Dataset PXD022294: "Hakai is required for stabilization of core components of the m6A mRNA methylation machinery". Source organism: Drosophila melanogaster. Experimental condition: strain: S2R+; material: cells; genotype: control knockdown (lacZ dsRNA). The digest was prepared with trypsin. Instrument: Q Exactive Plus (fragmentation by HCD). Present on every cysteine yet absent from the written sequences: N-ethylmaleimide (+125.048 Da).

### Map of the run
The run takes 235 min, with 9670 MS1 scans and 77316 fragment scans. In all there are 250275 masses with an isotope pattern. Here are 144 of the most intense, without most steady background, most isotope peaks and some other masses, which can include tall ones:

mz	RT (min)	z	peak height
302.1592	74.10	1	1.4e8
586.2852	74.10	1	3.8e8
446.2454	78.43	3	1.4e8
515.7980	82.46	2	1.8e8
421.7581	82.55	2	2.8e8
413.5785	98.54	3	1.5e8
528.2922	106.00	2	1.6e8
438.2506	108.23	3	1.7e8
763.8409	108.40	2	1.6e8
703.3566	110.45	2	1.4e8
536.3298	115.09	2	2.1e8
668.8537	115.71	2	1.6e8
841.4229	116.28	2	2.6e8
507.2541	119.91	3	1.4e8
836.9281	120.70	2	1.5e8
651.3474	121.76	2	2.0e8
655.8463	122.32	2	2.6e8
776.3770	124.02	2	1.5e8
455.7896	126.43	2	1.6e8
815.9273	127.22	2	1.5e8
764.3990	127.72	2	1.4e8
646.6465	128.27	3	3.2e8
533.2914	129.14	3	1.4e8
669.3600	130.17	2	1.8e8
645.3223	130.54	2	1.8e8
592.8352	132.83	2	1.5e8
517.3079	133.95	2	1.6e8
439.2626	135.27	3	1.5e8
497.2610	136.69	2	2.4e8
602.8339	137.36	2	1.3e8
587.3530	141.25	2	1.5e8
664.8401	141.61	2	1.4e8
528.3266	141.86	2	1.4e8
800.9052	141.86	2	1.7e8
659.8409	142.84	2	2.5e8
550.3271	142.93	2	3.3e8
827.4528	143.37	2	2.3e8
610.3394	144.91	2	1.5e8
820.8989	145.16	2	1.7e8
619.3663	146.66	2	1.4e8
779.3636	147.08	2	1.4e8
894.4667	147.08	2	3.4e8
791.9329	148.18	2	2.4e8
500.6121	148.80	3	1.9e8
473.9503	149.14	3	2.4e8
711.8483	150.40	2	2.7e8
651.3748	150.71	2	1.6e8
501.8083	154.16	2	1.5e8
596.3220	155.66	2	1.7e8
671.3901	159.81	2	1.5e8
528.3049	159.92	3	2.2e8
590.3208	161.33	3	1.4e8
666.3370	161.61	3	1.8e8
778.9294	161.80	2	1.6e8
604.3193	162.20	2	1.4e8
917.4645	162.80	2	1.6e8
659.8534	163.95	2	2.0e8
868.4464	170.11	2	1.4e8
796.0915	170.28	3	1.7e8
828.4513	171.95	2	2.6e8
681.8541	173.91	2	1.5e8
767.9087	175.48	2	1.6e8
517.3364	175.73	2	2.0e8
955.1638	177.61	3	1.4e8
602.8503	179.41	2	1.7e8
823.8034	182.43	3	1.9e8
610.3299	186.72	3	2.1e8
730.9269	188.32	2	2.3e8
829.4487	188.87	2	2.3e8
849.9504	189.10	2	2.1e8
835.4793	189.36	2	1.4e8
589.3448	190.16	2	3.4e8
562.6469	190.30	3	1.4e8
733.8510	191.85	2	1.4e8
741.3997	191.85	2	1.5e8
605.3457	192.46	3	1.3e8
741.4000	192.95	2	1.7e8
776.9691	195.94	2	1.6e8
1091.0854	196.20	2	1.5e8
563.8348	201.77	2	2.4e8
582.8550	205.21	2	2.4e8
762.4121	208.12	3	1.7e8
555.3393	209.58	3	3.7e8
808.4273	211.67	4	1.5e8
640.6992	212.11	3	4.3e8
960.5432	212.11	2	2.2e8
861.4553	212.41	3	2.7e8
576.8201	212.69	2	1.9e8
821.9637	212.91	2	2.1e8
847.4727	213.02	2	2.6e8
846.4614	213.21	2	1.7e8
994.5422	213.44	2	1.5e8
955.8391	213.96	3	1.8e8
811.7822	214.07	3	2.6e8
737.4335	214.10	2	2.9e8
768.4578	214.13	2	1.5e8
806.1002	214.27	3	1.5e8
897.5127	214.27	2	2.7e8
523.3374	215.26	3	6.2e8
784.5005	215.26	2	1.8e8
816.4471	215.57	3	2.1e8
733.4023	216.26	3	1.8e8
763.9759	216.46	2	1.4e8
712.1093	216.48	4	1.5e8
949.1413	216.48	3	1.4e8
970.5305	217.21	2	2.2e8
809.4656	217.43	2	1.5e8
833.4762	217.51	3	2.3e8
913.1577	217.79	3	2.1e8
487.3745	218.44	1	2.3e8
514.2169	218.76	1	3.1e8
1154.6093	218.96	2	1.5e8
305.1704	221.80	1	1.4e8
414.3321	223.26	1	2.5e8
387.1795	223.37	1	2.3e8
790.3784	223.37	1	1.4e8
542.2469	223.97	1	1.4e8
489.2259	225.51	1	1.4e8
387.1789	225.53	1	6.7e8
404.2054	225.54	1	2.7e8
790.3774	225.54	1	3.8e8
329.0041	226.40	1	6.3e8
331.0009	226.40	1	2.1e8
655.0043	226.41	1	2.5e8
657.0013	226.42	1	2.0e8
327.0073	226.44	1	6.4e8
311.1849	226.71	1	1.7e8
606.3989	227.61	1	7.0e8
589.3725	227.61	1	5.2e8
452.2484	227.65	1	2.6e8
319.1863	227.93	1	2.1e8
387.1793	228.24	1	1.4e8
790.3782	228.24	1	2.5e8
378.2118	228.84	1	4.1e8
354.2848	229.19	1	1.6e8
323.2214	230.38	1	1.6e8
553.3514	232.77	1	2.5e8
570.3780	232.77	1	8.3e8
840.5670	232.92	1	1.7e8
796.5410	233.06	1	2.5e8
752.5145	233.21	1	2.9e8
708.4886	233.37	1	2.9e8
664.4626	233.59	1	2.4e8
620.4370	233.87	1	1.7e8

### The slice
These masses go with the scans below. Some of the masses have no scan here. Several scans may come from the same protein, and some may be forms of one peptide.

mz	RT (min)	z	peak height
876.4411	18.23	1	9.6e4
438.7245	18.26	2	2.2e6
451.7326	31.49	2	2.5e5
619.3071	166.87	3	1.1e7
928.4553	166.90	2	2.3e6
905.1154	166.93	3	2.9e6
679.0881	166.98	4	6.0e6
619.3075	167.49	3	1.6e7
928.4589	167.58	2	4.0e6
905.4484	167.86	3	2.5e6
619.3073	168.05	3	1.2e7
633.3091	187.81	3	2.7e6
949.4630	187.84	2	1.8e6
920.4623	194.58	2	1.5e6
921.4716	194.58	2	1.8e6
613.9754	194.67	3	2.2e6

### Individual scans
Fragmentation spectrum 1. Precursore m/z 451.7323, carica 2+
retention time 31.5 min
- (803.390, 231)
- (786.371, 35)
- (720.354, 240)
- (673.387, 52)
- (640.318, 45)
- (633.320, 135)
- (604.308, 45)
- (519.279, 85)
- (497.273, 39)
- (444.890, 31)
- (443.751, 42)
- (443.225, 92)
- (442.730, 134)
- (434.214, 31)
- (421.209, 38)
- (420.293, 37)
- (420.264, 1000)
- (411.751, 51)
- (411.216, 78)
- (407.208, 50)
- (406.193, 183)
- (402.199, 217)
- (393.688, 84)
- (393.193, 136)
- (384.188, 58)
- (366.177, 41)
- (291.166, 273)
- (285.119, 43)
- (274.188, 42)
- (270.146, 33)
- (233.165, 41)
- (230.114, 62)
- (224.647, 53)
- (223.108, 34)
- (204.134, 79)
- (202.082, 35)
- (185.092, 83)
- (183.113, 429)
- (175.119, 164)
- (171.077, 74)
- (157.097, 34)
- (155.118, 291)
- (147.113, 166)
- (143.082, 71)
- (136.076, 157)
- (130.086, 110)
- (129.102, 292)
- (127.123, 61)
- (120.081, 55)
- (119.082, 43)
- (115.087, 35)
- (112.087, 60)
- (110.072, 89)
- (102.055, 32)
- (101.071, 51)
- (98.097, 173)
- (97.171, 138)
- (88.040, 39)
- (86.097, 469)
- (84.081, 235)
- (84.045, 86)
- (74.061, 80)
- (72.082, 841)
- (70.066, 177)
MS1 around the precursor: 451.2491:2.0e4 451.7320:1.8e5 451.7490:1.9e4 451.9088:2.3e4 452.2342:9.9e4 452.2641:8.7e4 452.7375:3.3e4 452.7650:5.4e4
Fragment annotation: no assignments
Proposed peptide: unidentified

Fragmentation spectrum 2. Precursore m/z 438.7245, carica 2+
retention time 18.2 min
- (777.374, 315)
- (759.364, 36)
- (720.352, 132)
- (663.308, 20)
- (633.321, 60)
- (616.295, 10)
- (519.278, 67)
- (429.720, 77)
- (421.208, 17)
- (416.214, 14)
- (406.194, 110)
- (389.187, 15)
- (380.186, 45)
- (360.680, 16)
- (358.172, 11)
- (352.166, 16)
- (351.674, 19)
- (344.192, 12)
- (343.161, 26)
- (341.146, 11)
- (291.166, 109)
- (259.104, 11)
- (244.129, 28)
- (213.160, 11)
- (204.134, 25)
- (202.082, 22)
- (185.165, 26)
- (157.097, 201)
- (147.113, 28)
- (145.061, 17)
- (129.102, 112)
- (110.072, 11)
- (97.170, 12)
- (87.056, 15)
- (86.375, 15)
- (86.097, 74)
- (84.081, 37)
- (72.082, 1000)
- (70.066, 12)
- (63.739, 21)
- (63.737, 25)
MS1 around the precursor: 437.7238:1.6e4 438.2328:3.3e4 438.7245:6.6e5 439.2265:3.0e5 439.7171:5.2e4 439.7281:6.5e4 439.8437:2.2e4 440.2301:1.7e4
Fragment annotation: 147.113 [y1], 204.134 [y2], 291.166 [y3], 406.194 [y4], 519.278 [y5], 633.321 [y6], 720.352 [y7], 360.680 [y7^2+], 777.374 [y8], 389.187 [y8^2+], 157.097 [b2], 244.129 [b3], 358.172 [b4], 616.295 [y6-NH3], 351.674 [y7-H2O^2+], 352.166 [y7-NH3^2+], 759.364 [y8-H2O], 380.186 [y8-H2O^2+], 341.146 [b4-NH3], 129.102 [a2], 429.720 [precursor-H2O^2+], 145.061 [int(GS)], 202.082 [int(SN)], 259.104 [int(GSN)], 343.161 [int(NID)], 72.082 [Imm-V], 84.081 [Imm-K-NH3], 86.097 [Imm-L/I], 87.056 [Imm-N]
Proposed peptide: VGSNIDSGK, almost certain, 99%

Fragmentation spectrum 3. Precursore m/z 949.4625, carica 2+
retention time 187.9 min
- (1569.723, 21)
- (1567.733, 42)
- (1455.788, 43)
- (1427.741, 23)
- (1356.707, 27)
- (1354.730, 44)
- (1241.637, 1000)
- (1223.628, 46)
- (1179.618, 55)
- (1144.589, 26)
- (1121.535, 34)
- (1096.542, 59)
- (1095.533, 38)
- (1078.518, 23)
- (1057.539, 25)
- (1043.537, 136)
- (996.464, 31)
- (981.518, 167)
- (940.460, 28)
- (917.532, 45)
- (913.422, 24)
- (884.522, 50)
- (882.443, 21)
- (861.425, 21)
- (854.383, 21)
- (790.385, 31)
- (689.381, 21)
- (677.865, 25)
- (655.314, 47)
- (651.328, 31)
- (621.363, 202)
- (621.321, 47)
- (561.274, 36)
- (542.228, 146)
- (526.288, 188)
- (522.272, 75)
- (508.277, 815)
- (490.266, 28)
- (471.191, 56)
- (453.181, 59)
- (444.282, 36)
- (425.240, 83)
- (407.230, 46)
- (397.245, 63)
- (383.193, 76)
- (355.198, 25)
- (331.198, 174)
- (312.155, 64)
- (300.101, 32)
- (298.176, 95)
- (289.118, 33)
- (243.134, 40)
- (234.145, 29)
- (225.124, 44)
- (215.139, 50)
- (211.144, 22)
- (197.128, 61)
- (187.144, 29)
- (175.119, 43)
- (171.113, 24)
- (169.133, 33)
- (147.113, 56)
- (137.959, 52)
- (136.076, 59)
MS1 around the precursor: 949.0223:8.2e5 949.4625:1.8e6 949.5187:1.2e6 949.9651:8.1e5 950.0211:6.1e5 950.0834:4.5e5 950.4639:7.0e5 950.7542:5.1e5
Fragment annotation: 147.113 [y1], 234.145 [y2], 331.198 [y3], 444.282 [y4], 981.518 [y9], 1096.542 [y10], 1356.707 [y12], 1427.741 [y13], 243.134 [b2], 471.191 [b3], 542.228 [b4], 655.314 [b5], 1567.733 [b13], 1179.618 [y11-CH4SO], 225.124 [b2-H2O], 453.181 [b3-H2O], 215.139 [a2], 940.460 [precursor-H2O^2+], 298.176 [int(LPS)], 397.245 [int(VLPS)], 651.328 [int(PM(+15.99)GHVL)]
Proposed peptide: (+42.01)-LSCAIFDPM(+15.99)GHVLPSK, highly likely, 85% or anything else, less likely, 15%

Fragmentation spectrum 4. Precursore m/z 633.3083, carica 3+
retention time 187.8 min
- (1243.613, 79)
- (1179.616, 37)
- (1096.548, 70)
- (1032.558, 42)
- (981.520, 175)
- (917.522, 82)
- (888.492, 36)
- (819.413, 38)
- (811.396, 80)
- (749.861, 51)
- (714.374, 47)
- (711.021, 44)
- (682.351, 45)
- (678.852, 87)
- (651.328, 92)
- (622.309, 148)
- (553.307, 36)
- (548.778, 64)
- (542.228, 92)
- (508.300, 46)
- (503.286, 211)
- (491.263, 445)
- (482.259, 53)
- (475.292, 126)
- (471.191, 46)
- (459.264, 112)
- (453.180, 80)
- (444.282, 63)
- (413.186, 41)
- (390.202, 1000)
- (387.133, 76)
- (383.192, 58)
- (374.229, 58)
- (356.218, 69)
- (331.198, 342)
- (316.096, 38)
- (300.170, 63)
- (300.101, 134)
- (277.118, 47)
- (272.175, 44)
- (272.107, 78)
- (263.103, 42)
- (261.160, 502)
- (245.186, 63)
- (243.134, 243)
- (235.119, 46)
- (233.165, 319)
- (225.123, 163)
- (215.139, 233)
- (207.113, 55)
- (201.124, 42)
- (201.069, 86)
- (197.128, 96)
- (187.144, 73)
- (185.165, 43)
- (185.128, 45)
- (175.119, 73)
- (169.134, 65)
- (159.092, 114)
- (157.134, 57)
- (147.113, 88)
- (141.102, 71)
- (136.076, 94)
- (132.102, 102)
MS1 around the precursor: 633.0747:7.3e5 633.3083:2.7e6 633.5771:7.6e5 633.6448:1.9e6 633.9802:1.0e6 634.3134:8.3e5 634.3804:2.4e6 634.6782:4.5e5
The same neutral mass as scan 3, at another charge and at about the same time. Shared peaks include scan 3's b2, b3, b4, y1, y3, y4, y9 and y10.
Fragment annotation: 147.113 [y1], 331.198 [y3], 444.282 [y4], 981.520 [y9], 491.263 [y9^2+], 1096.548 [y10], 548.778 [y10^2+], 1243.613 [y11], 622.309 [y11^2+], 678.852 [y12^2+], 714.374 [y13^2+], 243.134 [b2], 471.191 [b3], 542.228 [b4], 917.522 [y9-CH4SO], 459.264 [y9-CH4SO^2+], 482.259 [y9-H2O^2+], 1179.616 [y11-CH4SO], 225.123 [b2-H2O], 453.180 [b3-H2O], 215.139 [a2], 387.133 [int(SCA)], 413.186 [int(CAI)], 651.328 [int(PM(+15.99)GHVL)]
Proposed peptide: (+42.01)-LSCAIFDPM(+15.99)GHVLPSK, highly likely, 85% or anything else, less likely, 15%

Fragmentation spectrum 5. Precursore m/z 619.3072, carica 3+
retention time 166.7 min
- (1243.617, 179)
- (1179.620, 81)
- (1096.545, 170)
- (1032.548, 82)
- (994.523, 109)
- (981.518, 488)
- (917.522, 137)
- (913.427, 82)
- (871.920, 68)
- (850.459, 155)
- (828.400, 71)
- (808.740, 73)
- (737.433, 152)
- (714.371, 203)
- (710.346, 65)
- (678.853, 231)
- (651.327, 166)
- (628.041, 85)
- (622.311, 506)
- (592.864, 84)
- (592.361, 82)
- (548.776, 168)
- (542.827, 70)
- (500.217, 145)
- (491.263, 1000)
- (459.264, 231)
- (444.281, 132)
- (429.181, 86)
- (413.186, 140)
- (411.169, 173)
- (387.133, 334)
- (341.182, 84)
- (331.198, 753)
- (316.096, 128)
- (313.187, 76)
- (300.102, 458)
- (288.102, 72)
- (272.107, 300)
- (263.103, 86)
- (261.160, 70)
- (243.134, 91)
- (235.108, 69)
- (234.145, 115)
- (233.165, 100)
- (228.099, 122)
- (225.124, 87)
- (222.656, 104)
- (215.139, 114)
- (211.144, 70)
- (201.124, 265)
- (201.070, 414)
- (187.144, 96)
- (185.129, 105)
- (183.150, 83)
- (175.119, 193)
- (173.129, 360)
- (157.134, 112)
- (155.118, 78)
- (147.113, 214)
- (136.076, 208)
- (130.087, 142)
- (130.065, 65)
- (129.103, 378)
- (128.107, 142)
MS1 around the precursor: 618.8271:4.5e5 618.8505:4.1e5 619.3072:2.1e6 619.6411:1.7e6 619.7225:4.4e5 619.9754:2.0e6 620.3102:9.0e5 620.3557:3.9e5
Against scan 4, this peptide measures about 42.00 Da lighter. Recurring here: scan 4's y9, y9^2+, y10, y10^2+, y11, y11^2+, y12^2+ and y13^2+. Shifted by that mass: that scan's b3 to 429.181, b4 to 500.217.
Fragment annotation: 147.113 [y1], 234.145 [y2], 331.198 [y3], 444.281 [y4], 737.433 [y7], 981.518 [y9], 491.263 [y9^2+], 1096.545 [y10], 548.776 [y10^2+], 1243.617 [y11], 622.311 [y11^2+], 678.853 [y12^2+], 714.371 [y13^2+], 828.400 [y14^2+], 871.920 [y15^2+], 201.124 [b2], 429.181 [b3], 500.217 [b4], 129.103 [y1-H2O], 130.087 [y1-NH3], 313.187 [y3-H2O], 917.522 [y9-CH4SO], 459.264 [y9-CH4SO^2+], 1032.548 [y10-CH4SO], 1179.620 [y11-CH4SO], 411.169 [b3-H2O], 173.129 [a2], 157.134 [int(AI-CO)], 183.150 [int(LP-CO)], 185.129 [int(AI)], 211.144 [int(LP)], 233.165 [int(IF-CO)], 235.108 [int(FD-CO)], 261.160 [int(IF)], 263.103 [int(FD)], 272.107 [int(CA-CO)], 288.102 [int(SC-CO)], 300.102 [int(CA)], 316.096 [int(SC)], 387.133 [int(SCA)], 413.186 [int(CAI)], 651.327 [int(PM(+15.99)GHVL)]
Proposed peptide: LSCAIFDPM(+15.99)GHVLPSK, almost certain, 99%

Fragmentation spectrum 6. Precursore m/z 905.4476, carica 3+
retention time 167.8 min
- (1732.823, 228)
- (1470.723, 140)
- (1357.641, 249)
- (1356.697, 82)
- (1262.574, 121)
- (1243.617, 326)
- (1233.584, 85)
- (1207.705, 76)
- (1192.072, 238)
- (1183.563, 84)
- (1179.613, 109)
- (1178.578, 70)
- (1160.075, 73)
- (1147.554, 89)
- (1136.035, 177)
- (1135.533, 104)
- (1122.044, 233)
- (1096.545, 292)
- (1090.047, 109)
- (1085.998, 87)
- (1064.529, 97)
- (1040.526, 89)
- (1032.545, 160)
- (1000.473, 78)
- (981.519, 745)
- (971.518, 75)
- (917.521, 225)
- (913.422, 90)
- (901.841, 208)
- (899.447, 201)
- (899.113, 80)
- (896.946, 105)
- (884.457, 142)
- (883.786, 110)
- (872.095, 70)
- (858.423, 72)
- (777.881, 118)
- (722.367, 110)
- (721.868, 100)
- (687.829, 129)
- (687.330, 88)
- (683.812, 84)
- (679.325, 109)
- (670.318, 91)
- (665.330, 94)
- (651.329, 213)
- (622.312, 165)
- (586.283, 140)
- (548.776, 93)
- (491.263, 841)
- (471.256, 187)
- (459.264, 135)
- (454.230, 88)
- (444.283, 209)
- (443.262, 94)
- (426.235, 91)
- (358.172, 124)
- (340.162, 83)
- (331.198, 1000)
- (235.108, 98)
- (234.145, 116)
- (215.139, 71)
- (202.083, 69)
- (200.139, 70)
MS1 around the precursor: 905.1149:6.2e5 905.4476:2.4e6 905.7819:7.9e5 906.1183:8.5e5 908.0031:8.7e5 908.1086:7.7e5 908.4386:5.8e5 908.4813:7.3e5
Fragment annotation: 234.145 [y2], 331.198 [y3], 444.283 [y4], 981.519 [y9], 491.263 [y9^2+], 1096.545 [y10], 548.776 [y10^2+], 1243.617 [y11], 622.312 [y11^2+], 1356.697 [y12], 1064.529 [y19^2+], 1122.044 [y20^2+], 1178.578 [y21^2+], 872.095 [y24^3+], 358.172 [b4], 471.256 [b5], 586.283 [b6], 971.518 [b10], 1357.641 [b13], 679.325 [b13^2+], 1470.723 [b14], 1732.823 [b16], 1085.998 [b20^2+], 1135.533 [b21^2+], 1192.072 [b22^2+], 917.521 [y9-CH4SO], 459.264 [y9-CH4SO^2+], 1032.545 [y10-CH4SO], 1179.613 [y11-CH4SO], 1090.047 [y20-CH4SO^2+], 340.162 [b4-H2O], 454.230 [b5-NH3], 670.318 [b13-H2O^2+], 1183.563 [b22-NH3^2+], 443.262 [a5], 883.786 [precursor-CH4SO^3+], 899.113 [precursor-H2O^3+], 899.447 [precursor-NH3^3+], 202.083 [int(SN)], 651.329 [int(PM(+15.99)GHVL)], 1136.035 [b21^2+ isotope]
Proposed peptide: VGSNIDSGKLSCAIFDPM(+15.99)GHVLPSK at M+1, highly likely, 95%

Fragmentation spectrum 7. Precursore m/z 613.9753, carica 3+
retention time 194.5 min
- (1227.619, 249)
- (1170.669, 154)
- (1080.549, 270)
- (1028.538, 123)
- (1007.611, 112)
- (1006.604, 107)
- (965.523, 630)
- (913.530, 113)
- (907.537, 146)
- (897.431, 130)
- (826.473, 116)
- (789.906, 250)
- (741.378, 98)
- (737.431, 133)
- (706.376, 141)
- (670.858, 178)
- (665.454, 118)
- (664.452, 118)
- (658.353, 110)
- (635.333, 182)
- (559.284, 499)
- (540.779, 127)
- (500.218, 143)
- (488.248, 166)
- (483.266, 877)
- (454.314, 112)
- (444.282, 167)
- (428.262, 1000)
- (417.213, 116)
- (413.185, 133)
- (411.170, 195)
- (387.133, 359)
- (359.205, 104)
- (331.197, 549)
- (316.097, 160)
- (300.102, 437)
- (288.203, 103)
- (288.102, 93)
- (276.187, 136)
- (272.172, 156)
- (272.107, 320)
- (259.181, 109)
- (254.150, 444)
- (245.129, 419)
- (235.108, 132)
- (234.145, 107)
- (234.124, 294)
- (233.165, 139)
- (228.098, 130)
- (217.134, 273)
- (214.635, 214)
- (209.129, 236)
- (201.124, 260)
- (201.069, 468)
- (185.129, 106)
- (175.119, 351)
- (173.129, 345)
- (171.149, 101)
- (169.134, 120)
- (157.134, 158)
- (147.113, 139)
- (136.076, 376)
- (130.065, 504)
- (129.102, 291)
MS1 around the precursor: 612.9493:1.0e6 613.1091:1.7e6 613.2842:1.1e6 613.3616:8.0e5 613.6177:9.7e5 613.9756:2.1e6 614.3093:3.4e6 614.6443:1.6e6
Compared with scan 5, the neutral mass is about 16.00 Da lighter. Shared peaks include scan 5's b2, b4, y1, y2, y3, y4 and y7. Moved by the same mass, divided by the ion's charge: scan 5's y9 to 965.523, y9^2+ to 483.266, y10 to 1080.549, y10^2+ to 540.779, y11 to 1227.619.
Fragment annotation: 147.113 [y1], 234.145 [y2], 331.197 [y3], 444.282 [y4], 737.431 [y7], 965.523 [y9], 483.266 [y9^2+], 1080.549 [y10], 540.779 [y10^2+], 1227.619 [y11], 670.858 [y12^2+], 706.376 [y13^2+], 201.124 [b2], 500.218 [b4], 129.102 [y1-H2O], 411.170 [b3-H2O], 173.129 [a2], 387.133 [int(SCA)], 413.185 [int(CAI)], 635.333 [int(PMGHVL)]
Proposed peptide: LSCAIFDPMGHVLPSK, almost certain, 99%

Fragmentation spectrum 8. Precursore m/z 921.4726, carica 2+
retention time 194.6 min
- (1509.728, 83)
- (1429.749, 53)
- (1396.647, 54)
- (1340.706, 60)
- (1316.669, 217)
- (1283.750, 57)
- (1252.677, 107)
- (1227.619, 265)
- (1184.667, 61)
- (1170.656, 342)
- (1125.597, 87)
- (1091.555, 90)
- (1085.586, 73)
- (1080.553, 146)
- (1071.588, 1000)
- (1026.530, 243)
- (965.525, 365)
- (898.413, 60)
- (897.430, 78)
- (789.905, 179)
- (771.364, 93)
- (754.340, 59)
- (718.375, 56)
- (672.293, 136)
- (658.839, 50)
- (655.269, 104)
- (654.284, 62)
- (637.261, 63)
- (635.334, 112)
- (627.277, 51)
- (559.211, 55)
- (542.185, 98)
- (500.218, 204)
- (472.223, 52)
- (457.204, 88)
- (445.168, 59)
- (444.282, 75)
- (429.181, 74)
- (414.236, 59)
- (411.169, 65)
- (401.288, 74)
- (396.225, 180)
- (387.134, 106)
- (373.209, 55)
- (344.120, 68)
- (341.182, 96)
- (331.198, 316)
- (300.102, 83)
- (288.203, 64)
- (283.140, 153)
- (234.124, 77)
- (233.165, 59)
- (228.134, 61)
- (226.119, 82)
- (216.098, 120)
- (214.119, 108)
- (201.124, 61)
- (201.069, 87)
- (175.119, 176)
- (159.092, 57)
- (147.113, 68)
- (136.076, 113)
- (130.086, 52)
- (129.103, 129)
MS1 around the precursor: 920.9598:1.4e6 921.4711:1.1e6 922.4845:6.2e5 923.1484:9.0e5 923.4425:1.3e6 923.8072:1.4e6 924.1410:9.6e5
Fragment annotation: 147.113 [y1], 331.198 [y3], 444.282 [y4], 965.525 [y9], 1080.553 [y10], 1227.619 [y11], 1340.706 [y12], 201.124 [b2], 429.181 [b3], 500.218 [b4], 1396.647 [b12], 1509.728 [b13], 129.103 [y1-H2O], 130.086 [y1-NH3], 411.169 [b3-H2O], 472.223 [a4], 387.134 [int(SCA)], 635.334 [int(PMGHVL)]
Proposed peptide: LSCAIFDPMGHVLPSK at M+2, highly likely, 90%

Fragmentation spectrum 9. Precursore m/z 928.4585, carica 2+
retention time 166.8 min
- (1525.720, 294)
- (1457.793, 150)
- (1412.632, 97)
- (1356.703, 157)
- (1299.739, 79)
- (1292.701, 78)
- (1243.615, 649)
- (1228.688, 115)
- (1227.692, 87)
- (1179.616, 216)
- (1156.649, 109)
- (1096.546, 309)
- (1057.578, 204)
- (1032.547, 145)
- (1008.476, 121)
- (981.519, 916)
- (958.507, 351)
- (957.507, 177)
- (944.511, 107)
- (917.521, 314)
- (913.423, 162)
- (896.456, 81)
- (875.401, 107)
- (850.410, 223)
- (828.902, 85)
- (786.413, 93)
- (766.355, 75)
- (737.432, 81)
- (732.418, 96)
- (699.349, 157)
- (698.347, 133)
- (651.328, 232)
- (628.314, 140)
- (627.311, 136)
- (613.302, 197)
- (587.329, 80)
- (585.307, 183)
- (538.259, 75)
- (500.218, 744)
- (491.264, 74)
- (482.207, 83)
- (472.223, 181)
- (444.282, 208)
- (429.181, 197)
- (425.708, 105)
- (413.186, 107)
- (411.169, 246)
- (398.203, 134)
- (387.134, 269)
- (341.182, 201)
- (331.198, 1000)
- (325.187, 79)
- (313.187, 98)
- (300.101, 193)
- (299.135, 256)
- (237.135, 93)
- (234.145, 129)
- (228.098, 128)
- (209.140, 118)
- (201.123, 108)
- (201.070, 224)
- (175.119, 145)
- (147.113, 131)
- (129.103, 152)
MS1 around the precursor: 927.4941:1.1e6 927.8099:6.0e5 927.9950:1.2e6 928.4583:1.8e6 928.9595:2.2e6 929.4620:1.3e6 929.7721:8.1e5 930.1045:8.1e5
Same neutral mass as scan 5, in a different charge state and at about the same time. Shared peaks include that scan's y2, y3, y4, y7, y9, y9^2+, y10 and y11.
Fragment annotation: 147.113 [y1], 234.145 [y2], 331.198 [y3], 444.282 [y4], 737.432 [y7], 981.519 [y9], 491.264 [y9^2+], 1096.546 [y10], 1243.615 [y11], 1356.703 [y12], 201.123 [b2], 429.181 [b3], 500.218 [b4], 613.302 [b5], 875.401 [b7], 1412.632 [b12], 1525.720 [b13], 129.103 [y1-H2O], 313.187 [y3-H2O], 917.521 [y9-CH4SO], 1032.547 [y10-CH4SO], 1179.616 [y11-CH4SO], 1292.701 [y12-CH4SO], 411.169 [b3-H2O], 482.207 [b4-H2O], 472.223 [a4], 585.307 [a5], 896.456 [precursor-CH4SO^2+], 209.140 [int(HV-CO)], 237.135 [int(HV)], 300.101 [int(CA)], 387.134 [int(SCA)], 413.186 [int(CAI)], 651.328 [int(PM(+15.99)GHVL)]
Proposed peptide: LSCAIFDPM(+15.99)GHVLPSK, almost certain, 99%

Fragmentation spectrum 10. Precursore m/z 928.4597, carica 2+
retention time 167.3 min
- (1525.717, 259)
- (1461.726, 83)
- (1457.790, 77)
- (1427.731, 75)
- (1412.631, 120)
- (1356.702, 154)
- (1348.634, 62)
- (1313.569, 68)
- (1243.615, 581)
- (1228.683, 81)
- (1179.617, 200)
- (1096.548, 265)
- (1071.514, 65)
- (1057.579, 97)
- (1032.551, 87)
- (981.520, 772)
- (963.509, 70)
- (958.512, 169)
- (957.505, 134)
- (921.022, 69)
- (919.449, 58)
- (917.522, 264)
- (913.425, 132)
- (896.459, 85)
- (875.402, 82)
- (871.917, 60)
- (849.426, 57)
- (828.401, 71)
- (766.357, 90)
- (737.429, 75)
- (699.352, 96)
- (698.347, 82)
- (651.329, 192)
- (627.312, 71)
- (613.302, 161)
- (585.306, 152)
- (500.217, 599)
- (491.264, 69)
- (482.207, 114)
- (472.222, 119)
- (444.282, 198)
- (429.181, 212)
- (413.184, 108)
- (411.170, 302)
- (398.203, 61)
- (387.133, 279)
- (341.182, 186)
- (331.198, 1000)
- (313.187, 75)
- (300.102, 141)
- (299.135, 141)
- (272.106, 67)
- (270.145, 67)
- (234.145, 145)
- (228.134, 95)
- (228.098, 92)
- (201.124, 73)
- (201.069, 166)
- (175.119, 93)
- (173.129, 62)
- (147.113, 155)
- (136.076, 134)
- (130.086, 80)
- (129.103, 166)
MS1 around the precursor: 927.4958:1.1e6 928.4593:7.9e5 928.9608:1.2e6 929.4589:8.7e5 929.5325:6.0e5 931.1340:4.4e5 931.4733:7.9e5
Same precursor as scan 9 and at about the same time. The peaks in common include scan 9's y3, y4, y7, y9, y9^2+, y10, y11 and y12.
Fragment annotation: 147.113 [y1], 234.145 [y2], 331.198 [y3], 444.282 [y4], 737.429 [y7], 981.520 [y9], 491.264 [y9^2+], 1096.548 [y10], 1243.615 [y11], 1356.702 [y12], 1427.731 [y13], 828.401 [y14^2+], 871.917 [y15^2+], 201.124 [b2], 429.181 [b3], 500.217 [b4], 613.302 [b5], 875.402 [b7], 1313.569 [b11], 1412.631 [b12], 1525.717 [b13], 129.103 [y1-H2O], 130.086 [y1-NH3], 313.187 [y3-H2O], 917.522 [y9-CH4SO], 963.509 [y9-H2O], 1032.551 [y10-CH4SO], 1179.617 [y11-CH4SO], 411.170 [b3-H2O], 482.207 [b4-H2O], 1348.634 [b12-CH4SO], 1461.726 [b13-CH4SO], 173.129 [a2], 472.222 [a4], 585.306 [a5], 896.459 [precursor-CH4SO^2+], 919.449 [precursor-H2O^2+], 272.106 [int(CA-CO)], 300.102 [int(CA)], 387.133 [int(SCA)], 413.184 [int(CAI)], 651.329 [int(PM(+15.99)GHVL)]
Proposed peptide: LSCAIFDPM(+15.99)GHVLPSK, almost certain, 99%

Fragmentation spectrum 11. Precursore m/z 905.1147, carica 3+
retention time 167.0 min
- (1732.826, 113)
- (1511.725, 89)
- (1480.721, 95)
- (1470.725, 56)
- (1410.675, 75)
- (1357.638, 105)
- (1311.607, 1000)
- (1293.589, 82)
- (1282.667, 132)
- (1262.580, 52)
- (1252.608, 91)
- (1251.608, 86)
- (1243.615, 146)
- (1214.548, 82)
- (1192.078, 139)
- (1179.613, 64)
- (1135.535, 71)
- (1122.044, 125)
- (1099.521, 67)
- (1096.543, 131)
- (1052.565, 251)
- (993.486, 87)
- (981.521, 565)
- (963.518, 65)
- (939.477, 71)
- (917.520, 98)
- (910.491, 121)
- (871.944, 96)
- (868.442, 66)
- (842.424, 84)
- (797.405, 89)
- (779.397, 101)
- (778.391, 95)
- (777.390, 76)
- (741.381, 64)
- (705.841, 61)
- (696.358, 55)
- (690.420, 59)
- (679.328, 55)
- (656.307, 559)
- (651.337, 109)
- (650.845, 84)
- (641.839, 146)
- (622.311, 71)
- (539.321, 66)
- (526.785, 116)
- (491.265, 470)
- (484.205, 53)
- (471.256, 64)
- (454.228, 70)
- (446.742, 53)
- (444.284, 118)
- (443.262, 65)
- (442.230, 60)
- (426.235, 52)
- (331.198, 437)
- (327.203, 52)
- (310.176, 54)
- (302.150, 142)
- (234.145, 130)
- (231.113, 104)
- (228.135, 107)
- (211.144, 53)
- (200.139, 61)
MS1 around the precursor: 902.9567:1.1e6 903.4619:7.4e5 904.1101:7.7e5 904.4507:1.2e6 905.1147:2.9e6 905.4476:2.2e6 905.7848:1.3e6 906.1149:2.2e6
Against scan 10, this peptide measures about 857.42 Da heavier. The peaks in common include scan 10's y2, y3, y4, y9, y9^2+, y10 and y11. Moved by the same mass: scan 10's b4 to 1357.638 (b13 here), b5 to 1470.725 (b14 here), b7 to 1732.826 (b16 here).
Fragment annotation: 234.145 [y2], 331.198 [y3], 444.284 [y4], 981.521 [y9], 491.265 [y9^2+], 1096.543 [y10], 1243.615 [y11], 622.311 [y11^2+], 1122.044 [y20^2+], 471.256 [b5], 1357.638 [b13], 679.328 [b13^2+], 1470.725 [b14], 1732.826 [b16], 1135.535 [b21^2+], 1192.078 [b22^2+], 917.520 [y9-CH4SO], 963.518 [y9-H2O], 1179.613 [y11-CH4SO], 454.228 [b5-NH3], 443.262 [a5]
Proposed peptide: VGSNIDSGKLSCAIFDPM(+15.99)GHVLPSK, highly likely, 90%

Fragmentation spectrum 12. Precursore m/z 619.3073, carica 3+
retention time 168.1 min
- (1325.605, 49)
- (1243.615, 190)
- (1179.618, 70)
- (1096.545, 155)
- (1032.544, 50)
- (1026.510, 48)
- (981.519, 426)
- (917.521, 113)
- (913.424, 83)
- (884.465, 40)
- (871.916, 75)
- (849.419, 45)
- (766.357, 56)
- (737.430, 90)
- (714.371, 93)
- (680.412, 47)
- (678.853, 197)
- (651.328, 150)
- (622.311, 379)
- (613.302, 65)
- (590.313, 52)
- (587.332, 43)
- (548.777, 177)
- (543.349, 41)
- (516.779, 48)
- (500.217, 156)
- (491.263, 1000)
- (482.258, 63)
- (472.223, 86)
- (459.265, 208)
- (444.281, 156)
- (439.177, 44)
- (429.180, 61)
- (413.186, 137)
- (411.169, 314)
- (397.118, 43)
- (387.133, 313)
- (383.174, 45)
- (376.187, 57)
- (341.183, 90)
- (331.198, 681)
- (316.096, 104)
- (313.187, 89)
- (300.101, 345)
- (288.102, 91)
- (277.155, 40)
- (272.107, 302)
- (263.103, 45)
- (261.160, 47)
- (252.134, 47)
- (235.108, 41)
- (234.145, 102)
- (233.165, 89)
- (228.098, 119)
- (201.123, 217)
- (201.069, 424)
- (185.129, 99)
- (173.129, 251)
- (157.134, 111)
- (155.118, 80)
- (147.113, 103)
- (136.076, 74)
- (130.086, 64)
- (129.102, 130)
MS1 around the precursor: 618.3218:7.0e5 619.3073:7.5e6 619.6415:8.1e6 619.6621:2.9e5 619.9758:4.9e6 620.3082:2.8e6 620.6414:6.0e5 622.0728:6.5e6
Same precursor as scan 5. The peaks in common include that scan's y9^2+, y10, y10^2+, y11, y11^2+, y12^2+, y13^2+ and y15^2+.
Fragment annotation: 147.113 [y1], 234.145 [y2], 331.198 [y3], 444.281 [y4], 543.349 [y5], 680.412 [y6], 737.430 [y7], 884.465 [y8], 981.519 [y9], 491.263 [y9^2+], 1096.545 [y10], 548.777 [y10^2+], 1243.615 [y11], 622.311 [y11^2+], 678.853 [y12^2+], 714.371 [y13^2+], 871.916 [y15^2+], 201.123 [b2], 429.180 [b3], 500.217 [b4], 613.302 [b5], 129.102 [y1-H2O], 130.086 [y1-NH3], 313.187 [y3-H2O], 917.521 [y9-CH4SO], 459.265 [y9-CH4SO^2+], 482.258 [y9-H2O^2+], 1032.544 [y10-CH4SO], 516.779 [y10-CH4SO^2+], 1179.618 [y11-CH4SO], 590.313 [y11-CH4SO^2+], 411.169 [b3-H2O], 173.129 [a2], 472.223 [a4], 157.134 [int(AI-CO)], 185.129 [int(AI)], 233.165 [int(IF-CO)], 235.108 [int(FD-CO)], 261.160 [int(IF)], 263.103 [int(FD)], 272.107 [int(CA-CO)], 288.102 [int(SC-CO)], 300.101 [int(CA)], 316.096 [int(SC)], 376.187 [int(IFD)], 387.133 [int(SCA)], 413.186 [int(CAI)], 439.177 [int(PM(+15.99)GH)], 651.328 [int(PM(+15.99)GHVL)]
Proposed peptide: LSCAIFDPM(+15.99)GHVLPSK, almost certain, 99%

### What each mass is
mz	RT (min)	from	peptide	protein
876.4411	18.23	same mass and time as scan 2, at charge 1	VGSNIDSGK	cher
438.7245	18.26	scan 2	VGSNIDSGK	cher
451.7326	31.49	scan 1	unassigned	-
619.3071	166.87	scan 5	LSCAIFDPM(+15.99)GHVLPSK	cher
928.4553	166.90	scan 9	LSCAIFDPM(+15.99)GHVLPSK	cher
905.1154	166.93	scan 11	VGSNIDSGKLSCAIFDPM(+15.99)GHVLPSK	cher
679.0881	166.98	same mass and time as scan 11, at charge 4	VGSNIDSGKLSCAIFDPM(+15.99)GHVLPSK	cher
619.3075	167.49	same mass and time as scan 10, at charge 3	LSCAIFDPM(+15.99)GHVLPSK	cher
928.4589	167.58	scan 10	LSCAIFDPM(+15.99)GHVLPSK	cher
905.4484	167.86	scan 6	VGSNIDSGKLSCAIFDPM(+15.99)GHVLPSK at M+1	cher
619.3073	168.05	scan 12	LSCAIFDPM(+15.99)GHVLPSK	cher
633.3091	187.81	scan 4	(+42.01)-LSCAIFDPM(+15.99)GHVLPSK	cher
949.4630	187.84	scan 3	(+42.01)-LSCAIFDPM(+15.99)GHVLPSK	cher
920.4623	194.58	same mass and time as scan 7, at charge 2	LSCAIFDPMGHVLPSK	cher
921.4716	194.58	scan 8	LSCAIFDPMGHVLPSK at M+2	cher
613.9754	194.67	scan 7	LSCAIFDPMGHVLPSK	cher

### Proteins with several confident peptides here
- Scans 2, 3, 4, 5, 6, 7, 8, 9, 10, 11 and 12: 3 peptides of Filamin-A (cher, Q9VEN1). These scans cover residues 863-887 of its 2210 residues.